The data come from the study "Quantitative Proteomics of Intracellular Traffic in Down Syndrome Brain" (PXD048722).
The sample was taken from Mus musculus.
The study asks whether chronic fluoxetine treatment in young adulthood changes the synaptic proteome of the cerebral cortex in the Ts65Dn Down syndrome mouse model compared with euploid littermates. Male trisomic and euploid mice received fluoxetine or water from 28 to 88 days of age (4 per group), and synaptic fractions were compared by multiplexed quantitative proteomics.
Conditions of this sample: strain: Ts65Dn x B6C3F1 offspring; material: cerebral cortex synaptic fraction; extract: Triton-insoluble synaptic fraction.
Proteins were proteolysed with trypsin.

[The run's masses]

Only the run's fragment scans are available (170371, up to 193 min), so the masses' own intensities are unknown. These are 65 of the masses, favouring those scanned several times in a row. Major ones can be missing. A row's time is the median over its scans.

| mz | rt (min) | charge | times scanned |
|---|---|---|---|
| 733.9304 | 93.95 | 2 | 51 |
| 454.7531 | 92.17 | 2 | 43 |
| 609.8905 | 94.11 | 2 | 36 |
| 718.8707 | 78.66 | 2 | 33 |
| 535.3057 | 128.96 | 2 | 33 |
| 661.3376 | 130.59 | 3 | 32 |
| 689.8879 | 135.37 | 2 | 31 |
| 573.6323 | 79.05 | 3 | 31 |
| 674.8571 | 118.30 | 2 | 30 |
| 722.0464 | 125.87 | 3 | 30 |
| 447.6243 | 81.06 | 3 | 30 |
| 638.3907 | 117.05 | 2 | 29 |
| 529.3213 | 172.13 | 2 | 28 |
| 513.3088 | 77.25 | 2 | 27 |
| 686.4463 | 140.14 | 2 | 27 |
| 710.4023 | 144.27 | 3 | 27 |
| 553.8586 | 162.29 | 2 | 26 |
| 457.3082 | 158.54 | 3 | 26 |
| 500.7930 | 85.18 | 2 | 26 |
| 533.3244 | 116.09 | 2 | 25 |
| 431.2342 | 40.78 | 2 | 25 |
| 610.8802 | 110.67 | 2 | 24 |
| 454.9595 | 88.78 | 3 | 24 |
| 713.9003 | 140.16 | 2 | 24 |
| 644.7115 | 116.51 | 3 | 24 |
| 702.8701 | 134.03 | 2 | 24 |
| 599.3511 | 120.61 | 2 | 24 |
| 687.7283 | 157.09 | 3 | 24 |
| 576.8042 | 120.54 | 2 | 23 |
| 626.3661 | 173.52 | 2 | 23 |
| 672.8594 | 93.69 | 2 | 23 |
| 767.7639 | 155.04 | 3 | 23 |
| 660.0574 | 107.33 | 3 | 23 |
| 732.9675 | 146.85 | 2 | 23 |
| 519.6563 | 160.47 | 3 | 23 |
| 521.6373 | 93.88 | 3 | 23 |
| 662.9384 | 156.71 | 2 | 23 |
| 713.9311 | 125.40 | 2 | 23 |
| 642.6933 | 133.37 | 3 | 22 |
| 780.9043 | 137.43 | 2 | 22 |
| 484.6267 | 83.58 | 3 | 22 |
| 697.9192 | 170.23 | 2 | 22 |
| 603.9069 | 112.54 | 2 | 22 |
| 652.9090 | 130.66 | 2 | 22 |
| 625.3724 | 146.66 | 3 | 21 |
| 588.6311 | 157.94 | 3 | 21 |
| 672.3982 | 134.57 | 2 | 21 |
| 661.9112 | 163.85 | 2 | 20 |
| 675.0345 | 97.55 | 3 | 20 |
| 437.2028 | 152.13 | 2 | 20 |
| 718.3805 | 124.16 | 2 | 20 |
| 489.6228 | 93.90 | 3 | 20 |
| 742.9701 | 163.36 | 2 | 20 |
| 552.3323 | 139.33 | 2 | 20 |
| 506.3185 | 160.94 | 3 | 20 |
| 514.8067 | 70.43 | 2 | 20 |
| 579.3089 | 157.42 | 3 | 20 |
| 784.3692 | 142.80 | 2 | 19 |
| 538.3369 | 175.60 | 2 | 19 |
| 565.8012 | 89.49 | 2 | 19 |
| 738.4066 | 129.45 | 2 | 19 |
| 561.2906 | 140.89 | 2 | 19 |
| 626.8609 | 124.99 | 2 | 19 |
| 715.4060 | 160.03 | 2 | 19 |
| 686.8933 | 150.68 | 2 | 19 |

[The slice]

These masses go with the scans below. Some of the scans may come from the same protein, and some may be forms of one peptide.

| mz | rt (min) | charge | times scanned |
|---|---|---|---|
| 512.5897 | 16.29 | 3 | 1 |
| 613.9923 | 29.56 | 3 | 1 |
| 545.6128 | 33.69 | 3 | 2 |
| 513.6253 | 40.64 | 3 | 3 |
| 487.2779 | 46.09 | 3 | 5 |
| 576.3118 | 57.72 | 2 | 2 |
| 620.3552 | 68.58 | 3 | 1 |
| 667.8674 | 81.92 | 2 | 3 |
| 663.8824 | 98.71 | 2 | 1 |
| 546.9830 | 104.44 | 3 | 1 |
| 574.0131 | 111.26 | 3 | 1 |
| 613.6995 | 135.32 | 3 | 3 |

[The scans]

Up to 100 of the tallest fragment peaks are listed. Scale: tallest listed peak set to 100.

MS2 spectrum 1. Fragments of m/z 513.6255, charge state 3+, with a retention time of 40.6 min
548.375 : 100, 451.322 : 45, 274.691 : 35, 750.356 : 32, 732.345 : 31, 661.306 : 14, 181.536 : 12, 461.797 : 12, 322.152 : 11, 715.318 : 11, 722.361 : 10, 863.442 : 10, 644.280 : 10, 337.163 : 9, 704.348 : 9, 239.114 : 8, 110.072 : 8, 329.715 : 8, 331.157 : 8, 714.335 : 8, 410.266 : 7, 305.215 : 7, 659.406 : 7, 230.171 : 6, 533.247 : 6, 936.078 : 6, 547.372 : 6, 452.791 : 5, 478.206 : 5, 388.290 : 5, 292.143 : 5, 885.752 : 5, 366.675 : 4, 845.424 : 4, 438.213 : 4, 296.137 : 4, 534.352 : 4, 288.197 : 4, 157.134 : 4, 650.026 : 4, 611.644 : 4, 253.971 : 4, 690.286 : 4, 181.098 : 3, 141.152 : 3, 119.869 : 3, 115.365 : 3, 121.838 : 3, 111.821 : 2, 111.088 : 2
Putative peptide: QAHTGPSALQPK(tmtpro)
Assignment confidence: firm, 99%
Protein: Protein bassoon (Bsn, O88737)
Peak labels: immonium H = 110.072, b5-18^2 = 239.114, y2^2 = 274.691, int. HTG = 296.137, cleaved tag = 305.215, b7-18^2 = 331.157, b3 = 337.163, b8-18^2 = 366.675, b4 = 438.213, y1 = 451.322, b5-17 = 478.206, y2 = 548.375, y3-17 = 659.406, b7-18 = 661.306, a8 = 722.361, b8-18 = 732.345, b8 = 750.356, b9-18 = 845.424, b9 = 863.442

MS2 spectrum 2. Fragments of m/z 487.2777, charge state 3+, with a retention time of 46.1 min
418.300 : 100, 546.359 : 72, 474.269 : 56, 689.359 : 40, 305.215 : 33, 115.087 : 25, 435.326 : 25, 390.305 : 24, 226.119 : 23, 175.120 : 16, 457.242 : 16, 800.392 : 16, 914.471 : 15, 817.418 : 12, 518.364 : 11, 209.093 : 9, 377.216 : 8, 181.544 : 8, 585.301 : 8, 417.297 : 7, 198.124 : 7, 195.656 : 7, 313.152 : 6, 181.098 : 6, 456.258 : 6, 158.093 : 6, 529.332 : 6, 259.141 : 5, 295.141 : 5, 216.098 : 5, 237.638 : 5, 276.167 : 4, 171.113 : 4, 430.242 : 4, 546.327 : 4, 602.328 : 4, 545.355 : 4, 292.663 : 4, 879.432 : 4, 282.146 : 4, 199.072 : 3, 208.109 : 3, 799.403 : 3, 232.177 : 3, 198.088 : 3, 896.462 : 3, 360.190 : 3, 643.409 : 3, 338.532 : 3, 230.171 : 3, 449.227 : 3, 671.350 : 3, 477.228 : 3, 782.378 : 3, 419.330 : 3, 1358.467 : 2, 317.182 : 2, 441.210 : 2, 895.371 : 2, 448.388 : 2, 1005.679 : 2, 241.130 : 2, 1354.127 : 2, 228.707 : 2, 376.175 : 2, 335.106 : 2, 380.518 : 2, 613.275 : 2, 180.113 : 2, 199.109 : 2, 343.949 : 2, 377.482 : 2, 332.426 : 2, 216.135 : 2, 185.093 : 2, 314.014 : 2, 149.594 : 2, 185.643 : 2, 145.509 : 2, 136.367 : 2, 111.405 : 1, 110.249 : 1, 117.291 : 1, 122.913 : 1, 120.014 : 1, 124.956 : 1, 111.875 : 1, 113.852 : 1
Putative peptide: (tmtpro)-LQPQSQPTTR
Assignment confidence: firm, 99%
Protein: Protein bassoon (Bsn, O88737)
Peak labels: y1-17 = 158.093, int. PT-28 = 171.113, y1 = 175.120, int. PT-18 = 181.098, int. QS-18 = 198.088, int. QP-28 = 198.124, int. PT = 199.109, int. QS = 216.098, int. QP = 226.119, y4^2 = 237.638, y2-17 = 259.141, y2 = 276.167, y5-18^2 = 292.663, int. PQS-18 = 295.141, cleaved tag = 305.215, int. PQS = 313.152, y3-17 = 360.190, y3 = 377.216, a1 = 390.305, b1 = 418.300, int. QPQS = 441.210, y8-17^2 = 449.227, y4-18 = 456.258, y4-17 = 457.242, y4 = 474.269, a2 = 518.364, b2-17 = 529.332, b2 = 546.359, y5-17 = 585.301, y5 = 602.328, b3 = 643.409, y6-18 = 671.350, y6 = 689.359, y7-18 = 799.403, y7-17 = 800.392, y7 = 817.418, y8-18 = 896.462, y8 = 914.471

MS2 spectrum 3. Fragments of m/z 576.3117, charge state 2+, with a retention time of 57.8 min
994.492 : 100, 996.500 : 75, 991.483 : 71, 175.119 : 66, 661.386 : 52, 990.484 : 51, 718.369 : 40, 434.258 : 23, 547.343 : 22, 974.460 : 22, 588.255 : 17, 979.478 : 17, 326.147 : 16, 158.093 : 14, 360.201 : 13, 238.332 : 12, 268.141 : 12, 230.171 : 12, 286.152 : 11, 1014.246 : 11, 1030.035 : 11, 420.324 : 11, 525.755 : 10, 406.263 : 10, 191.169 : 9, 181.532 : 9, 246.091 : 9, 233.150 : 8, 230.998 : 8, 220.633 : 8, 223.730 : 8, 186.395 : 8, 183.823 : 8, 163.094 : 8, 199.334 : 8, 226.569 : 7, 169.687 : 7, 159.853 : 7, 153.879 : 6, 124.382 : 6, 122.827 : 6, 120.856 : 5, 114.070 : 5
Putative peptide: (tmtpro)-ELNMGQR
Assignment confidence: tentative, 50%
Protein: Medium-chain specific acyl-CoA dehydrogenase, mitochondrial (Acadm, P45952), if the peptide is right
Peak labels: y1-17 = 158.093, y1 = 175.119, y2-17 = 286.152, y3 = 360.201, a1 = 406.263, b1 = 434.258, b2 = 547.343, y5-17 = 588.255, b3 = 661.386, y6 = 718.369

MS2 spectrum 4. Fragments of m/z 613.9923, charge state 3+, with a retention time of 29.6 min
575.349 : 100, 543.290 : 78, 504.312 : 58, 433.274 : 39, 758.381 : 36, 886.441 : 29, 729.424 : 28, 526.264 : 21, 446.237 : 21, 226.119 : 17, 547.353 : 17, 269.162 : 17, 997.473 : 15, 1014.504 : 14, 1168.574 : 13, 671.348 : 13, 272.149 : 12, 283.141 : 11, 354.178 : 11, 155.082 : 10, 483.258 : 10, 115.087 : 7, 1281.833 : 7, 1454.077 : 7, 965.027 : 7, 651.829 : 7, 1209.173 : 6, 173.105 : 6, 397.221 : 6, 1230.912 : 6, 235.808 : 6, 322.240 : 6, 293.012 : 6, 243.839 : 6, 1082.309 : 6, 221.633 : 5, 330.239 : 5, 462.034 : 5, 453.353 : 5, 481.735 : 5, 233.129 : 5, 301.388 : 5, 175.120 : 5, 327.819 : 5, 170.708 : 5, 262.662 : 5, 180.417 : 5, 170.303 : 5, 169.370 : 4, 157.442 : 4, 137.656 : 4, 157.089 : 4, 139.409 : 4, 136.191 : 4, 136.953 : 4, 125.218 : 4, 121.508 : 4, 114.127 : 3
Putative peptide: (tmtpro)-QAAPGPQQSQPPSSR
Assignment confidence: firm, 99%
Protein: Protein bassoon (Bsn, O88737)
Peak labels: int. PG = 155.082, y1 = 175.120, int. PQ = 226.119, y5^2 = 272.149, int. GPQ = 283.141, int. PQQ = 354.178, b1 = 433.274, y4 = 446.237, b2 = 504.312, y5-17 = 526.264, y5 = 543.290, a3 = 547.353, b3 = 575.349, y6 = 671.348, b5 = 729.424, y7 = 758.381, y8 = 886.441, y9-17 = 997.473, y9 = 1014.504, y11 = 1168.574

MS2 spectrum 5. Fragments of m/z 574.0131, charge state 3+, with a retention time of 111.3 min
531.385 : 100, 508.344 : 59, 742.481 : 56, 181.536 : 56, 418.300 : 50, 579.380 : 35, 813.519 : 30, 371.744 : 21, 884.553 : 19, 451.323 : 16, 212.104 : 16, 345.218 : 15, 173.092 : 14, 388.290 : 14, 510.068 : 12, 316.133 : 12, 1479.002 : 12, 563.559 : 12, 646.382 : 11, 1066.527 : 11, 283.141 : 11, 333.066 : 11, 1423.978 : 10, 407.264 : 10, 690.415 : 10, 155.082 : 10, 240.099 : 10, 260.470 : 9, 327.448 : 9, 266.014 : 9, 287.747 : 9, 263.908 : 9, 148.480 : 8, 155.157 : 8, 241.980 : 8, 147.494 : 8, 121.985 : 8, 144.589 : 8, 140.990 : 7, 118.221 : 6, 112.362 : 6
Putative peptide: (tmtpro)-ILPGGAAEQAGK(tmtpro)
Assignment confidence: firm, 99%
Protein: Protein bassoon (Bsn, O88737)
Peak labels: int. PG = 155.082, int. PGG = 212.104, int. PGGA = 283.141, b1 = 418.300, y1 = 451.323, y2 = 508.344, b2 = 531.385, y3 = 579.380, y4-17 = 690.415, b5 = 742.481, b6 = 813.519, b7 = 884.553

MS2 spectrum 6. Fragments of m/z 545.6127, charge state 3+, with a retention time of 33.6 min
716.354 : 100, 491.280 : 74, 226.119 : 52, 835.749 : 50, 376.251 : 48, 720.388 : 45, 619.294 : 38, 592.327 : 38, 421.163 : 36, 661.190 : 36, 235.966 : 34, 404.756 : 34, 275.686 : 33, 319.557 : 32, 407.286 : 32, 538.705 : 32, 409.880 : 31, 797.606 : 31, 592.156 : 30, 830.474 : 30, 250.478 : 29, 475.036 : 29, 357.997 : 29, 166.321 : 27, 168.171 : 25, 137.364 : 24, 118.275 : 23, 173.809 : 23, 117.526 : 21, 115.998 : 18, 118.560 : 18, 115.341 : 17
Putative peptide: (tmtpro)-ADTQAQPQMQGR
Assignment confidence: firm, 99%
Protein: Protein bassoon (Bsn, O88737)
Peak labels: b1 = 376.251, b2 = 491.280, b3 = 592.327, y5 = 619.294, y6 = 716.354, b4 = 720.388

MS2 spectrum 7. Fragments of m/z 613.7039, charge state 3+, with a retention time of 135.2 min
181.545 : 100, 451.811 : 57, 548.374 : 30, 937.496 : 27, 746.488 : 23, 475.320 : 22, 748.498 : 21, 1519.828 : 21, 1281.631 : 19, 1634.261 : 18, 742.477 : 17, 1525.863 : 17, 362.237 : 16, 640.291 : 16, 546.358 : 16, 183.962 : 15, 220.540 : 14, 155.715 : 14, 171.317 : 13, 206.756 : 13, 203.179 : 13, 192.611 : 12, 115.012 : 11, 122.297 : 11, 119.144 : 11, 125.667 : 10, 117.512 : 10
Putative peptide: (tmtpro)-GIAFEDVRVPK(tmtpro)
Assignment confidence: firm, 99%
Protein: Medium-chain specific acyl-CoA dehydrogenase, mitochondrial (Acadm, P45952)
Peak labels: b1 = 362.237, y5^2 = 451.811, b2 = 475.320, b3 = 546.358, y2 = 548.374, b6 = 937.496

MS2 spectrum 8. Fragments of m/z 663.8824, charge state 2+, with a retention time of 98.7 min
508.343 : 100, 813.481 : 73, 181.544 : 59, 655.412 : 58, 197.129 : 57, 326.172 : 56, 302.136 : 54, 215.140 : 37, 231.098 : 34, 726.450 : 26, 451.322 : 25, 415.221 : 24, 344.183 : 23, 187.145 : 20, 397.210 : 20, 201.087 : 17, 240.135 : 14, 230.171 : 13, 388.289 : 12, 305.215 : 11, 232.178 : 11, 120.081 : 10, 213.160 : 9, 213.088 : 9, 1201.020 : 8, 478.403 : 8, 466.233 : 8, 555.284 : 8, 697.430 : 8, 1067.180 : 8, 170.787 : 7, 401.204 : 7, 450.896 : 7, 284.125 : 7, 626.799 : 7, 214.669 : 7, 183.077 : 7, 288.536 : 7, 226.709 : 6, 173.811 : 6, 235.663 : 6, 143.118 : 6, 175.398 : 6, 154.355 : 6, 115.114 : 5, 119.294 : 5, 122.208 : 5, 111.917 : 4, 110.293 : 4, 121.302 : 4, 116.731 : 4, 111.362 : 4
Putative peptide: LTEAVSAFGK(tmtpro)
Assignment confidence: firm, 99%
Protein: Protein bassoon (Bsn, O88737)
Peak labels: immonium F = 120.081, int. EA-18 = 183.077, a2 = 187.145, b2-18 = 197.129, int. EA = 201.087, int. TE-18 = 213.088, b2 = 215.140, int. TE = 231.098, int. TEA-18 = 284.125, int. TEA = 302.136, cleaved tag = 305.215, b3-18 = 326.172, b3 = 344.183, b4-18 = 397.210, int. TEAV = 401.204, b4 = 415.221, y1 = 451.322, y2 = 508.343, y3 = 655.412, y4 = 726.450, y5 = 813.481

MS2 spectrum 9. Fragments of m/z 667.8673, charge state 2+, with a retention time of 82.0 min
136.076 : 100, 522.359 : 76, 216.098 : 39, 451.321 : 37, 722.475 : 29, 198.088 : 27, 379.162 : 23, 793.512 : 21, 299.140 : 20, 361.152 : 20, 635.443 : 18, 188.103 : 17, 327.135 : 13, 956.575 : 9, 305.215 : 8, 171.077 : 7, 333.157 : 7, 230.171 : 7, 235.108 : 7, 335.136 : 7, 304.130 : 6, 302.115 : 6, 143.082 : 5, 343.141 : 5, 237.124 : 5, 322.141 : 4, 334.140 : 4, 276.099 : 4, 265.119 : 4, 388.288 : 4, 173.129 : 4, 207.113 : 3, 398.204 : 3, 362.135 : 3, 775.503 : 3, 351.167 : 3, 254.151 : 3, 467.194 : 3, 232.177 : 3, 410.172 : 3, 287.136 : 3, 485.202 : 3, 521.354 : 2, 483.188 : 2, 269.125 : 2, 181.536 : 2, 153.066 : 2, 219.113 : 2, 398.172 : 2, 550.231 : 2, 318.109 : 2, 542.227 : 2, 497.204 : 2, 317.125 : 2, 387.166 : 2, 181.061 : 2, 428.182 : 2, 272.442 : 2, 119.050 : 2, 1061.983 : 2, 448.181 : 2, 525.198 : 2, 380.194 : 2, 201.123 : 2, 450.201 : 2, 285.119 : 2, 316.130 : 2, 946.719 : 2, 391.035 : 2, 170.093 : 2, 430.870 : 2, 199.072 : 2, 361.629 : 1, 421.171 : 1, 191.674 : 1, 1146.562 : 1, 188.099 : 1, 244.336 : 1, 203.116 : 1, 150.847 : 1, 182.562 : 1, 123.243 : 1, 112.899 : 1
Putative peptide: NTYYASIAK(tmtpro)
Assignment confidence: firm, 99%
Protein: Medium-chain specific acyl-CoA dehydrogenase, mitochondrial (Acadm, P45952)
Peak labels: immonium Y = 136.076, int. SI-28 = 173.129, a2 = 188.103, b2-18 = 198.088, b2-17 = 199.072, int. SI = 201.123, int. YA-28 = 207.113, b2 = 216.098, int. YA = 235.108, int. TY-28 = 237.124, int. TY = 265.119, int. YY-28 = 299.140, int. YAS-18 = 304.130, cleaved tag = 305.215, int. YAS = 322.141, int. YY = 327.135, a3 = 351.167, b3-18 = 361.152, b3-17 = 362.135, b3 = 379.162, int. YYA = 398.172, int. TYY-18 = 410.172, int. TYY = 428.182, y1 = 451.321, int. YYAS = 485.202, y2 = 522.359, b4-17 = 525.198, b4 = 542.227, y3 = 635.443, y4 = 722.475, y5-18 = 775.503, y5 = 793.512, y6 = 956.575

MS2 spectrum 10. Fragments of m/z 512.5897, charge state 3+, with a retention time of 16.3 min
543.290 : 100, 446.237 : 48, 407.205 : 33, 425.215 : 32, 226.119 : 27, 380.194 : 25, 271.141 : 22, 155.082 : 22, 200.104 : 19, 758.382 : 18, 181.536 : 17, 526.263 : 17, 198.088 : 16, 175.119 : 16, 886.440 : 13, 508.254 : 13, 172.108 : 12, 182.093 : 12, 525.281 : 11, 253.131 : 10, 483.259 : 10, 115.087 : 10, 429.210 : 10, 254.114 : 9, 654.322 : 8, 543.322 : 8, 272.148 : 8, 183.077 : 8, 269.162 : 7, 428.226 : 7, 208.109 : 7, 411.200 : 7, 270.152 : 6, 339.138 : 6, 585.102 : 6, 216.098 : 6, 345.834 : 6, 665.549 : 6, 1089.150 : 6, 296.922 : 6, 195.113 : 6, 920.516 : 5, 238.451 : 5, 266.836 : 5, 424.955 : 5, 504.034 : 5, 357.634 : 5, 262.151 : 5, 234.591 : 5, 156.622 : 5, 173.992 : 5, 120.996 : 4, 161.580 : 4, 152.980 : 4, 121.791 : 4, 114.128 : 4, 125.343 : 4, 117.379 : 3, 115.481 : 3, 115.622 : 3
Relative to scan 4, this peptide measures about 304.21 Da lighter. The peaks in common include scan 4's y1, y4, y5, y5^2, y7 and y8. Moved by the same mass: scan 4's b2 to 200.104, b3 to 271.141, b5 to 425.215.
Putative peptide: QAAPGPQQSQPPSSR
Assignment confidence: firm, 99%
Protein: Protein bassoon (Bsn, O88737)
Peak labels: int. PG = 155.082, a2 = 172.108, y1 = 175.119, b2-18 = 182.093, b2-17 = 183.077, int. PP = 195.113, int. QS-18 = 198.088, b2 = 200.104, int. QS = 216.098, int. PQ = 226.119, b3-18 = 253.131, b3-17 = 254.114, y2 = 262.151, b3 = 271.141, y5^2 = 272.148, int. PGPQ = 380.194, b5-18 = 407.205, int. GPQQ = 411.200, b5 = 425.215, y4-18 = 428.226, y4-17 = 429.210, y4 = 446.237, int. PGPQQ = 508.254, y5-18 = 525.281, y5-17 = 526.263, y5 = 543.290, y6-17 = 654.322, y7 = 758.382, y8 = 886.440

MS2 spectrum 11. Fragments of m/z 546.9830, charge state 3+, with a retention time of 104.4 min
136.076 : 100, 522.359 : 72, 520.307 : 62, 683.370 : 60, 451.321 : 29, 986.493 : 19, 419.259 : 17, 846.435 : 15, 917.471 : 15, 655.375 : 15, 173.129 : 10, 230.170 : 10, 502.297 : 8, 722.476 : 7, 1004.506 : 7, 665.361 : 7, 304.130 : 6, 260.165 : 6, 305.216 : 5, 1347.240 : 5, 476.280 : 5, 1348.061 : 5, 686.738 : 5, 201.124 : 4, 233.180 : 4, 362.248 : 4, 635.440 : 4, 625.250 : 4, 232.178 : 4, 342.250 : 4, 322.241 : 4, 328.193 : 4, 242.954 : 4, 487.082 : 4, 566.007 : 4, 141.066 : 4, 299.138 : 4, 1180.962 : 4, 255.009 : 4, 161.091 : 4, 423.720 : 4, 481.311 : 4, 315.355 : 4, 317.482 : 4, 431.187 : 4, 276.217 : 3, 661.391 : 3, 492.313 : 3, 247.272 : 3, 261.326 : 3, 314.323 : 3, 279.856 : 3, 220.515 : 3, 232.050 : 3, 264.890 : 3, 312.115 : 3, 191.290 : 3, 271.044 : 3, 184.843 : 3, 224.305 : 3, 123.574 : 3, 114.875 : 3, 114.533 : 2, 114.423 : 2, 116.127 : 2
Relative to scan 9, the neutral mass is about 304.21 Da heavier. Recurring here: that scan's y1, y2, y3 and y4. Moved by the same mass: that scan's b2 to 520.307, b3 to 683.370, b4 to 846.435.
Putative peptide: (tmtpro)-NTYYASIAK(tmtpro)
Assignment confidence: firm, 99%
Protein: Medium-chain specific acyl-CoA dehydrogenase, mitochondrial (Acadm, P45952)
Peak labels: immonium Y = 136.076, int. SI-28 = 173.129, int. SI = 201.124, cleaved tag = 305.216, b1 = 419.259, y1 = 451.321, a2 = 492.313, b2-18 = 502.297, b2 = 520.307, y2 = 522.359, y3 = 635.440, a3 = 655.375, b3-18 = 665.361, b3 = 683.370, y4 = 722.476, b4 = 846.435, b5 = 917.471, b6-18 = 986.493, b6 = 1004.506

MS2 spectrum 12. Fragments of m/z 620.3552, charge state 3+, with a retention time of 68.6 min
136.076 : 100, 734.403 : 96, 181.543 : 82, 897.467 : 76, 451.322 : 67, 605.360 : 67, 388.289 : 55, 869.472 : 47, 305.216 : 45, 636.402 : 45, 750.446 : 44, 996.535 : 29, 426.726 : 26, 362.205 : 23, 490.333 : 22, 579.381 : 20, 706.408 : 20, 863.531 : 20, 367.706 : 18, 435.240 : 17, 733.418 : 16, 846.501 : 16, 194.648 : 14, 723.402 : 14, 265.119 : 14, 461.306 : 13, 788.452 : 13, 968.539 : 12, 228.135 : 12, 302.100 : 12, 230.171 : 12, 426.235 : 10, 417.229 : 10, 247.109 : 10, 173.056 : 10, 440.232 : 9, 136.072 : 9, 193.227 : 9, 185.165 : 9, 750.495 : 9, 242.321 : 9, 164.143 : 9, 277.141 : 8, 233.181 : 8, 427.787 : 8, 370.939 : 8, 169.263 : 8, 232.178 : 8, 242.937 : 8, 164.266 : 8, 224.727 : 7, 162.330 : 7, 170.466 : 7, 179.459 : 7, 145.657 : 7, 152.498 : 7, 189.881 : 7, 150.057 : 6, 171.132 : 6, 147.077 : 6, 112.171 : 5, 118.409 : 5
Putative peptide: K(tmtpro)GDEYVINGQK(tmtpro)
Assignment confidence: firm, 98%
Protein: Medium-chain specific acyl-CoA dehydrogenase, mitochondrial (Acadm, P45952)
Peak labels: immonium Y = 136.076, int. GD = 173.056, int. IN = 228.135, int. GDE = 302.100, cleaved tag = 305.216, b4^2 = 367.706, b5-18^2 = 440.232, y1 = 451.322, b2 = 490.333, y2 = 579.381, b3 = 605.360, y3 = 636.402, a4 = 706.408, y4-17 = 733.418, b4 = 734.403, y4 = 750.446, y5-17 = 846.501, y5 = 863.531, a5 = 869.472, b5 = 897.467, a6 = 968.539, b6 = 996.535

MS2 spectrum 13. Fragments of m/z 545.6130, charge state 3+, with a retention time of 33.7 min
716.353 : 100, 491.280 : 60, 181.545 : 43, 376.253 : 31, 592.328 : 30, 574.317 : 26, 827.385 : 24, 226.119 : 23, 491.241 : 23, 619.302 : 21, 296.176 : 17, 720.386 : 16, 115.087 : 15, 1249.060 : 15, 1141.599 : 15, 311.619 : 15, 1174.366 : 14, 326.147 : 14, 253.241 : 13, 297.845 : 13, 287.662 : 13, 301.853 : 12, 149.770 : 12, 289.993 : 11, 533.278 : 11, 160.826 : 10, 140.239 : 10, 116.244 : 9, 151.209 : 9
Same precursor as scan 6 and at about the same time. Recurring here: scan 6's b1, b2, b3, b4, y5 and y6.
Putative peptide: (tmtpro)-ADTQAQPQMQGR
Assignment confidence: firm, 99%
Protein: Protein bassoon (Bsn, O88737)
Peak labels: int. QP = 226.119, b1 = 376.253, y4 = 491.241, b2 = 491.280, b3-18 = 574.317, b3 = 592.328, y5 = 619.302, y6 = 716.353, b4 = 720.386, y7-17 = 827.385

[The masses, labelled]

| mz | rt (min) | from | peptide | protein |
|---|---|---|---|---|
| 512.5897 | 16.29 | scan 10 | QAAPGPQQSQPPSSR | Bsn |
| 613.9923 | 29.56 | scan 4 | (tmtpro)-QAAPGPQQSQPPSSR | Bsn |
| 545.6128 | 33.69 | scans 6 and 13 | (tmtpro)-ADTQAQPQMQGR | Bsn |
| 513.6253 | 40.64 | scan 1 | QAHTGPSALQPK(tmtpro) | Bsn |
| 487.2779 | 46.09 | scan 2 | (tmtpro)-LQPQSQPTTR | Bsn |
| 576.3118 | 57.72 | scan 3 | (tmtpro)-ELNMGQR (uncertain) | Acadm, if the peptide is right |
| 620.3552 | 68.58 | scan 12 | K(tmtpro)GDEYVINGQK(tmtpro) | Acadm |
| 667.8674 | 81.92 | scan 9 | NTYYASIAK(tmtpro) | Acadm |
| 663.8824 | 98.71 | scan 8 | LTEAVSAFGK(tmtpro) | Bsn |
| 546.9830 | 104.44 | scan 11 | (tmtpro)-NTYYASIAK(tmtpro) | Acadm |
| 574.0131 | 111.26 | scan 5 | (tmtpro)-ILPGGAAEQAGK(tmtpro) | Bsn |
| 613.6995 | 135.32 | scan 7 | (tmtpro)-GIAFEDVRVPK(tmtpro) | Acadm |

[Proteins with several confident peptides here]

- Scans 1, 2, 4, 5, 6, 8, 10 and 13: 6 peptides of Protein bassoon (Bsn, O88737). These scans cover residues 3736-3774, 3814-3823 and 3915-3936 of its 3942 residues.
- Scans 7, 9, 11 and 12: 3 peptides of Medium-chain specific acyl-CoA dehydrogenase, mitochondrial (Acadm, P45952). These scans cover residues 179-189, 249-259 and 350-358 of its 421 residues. Scan 3 may belong here too.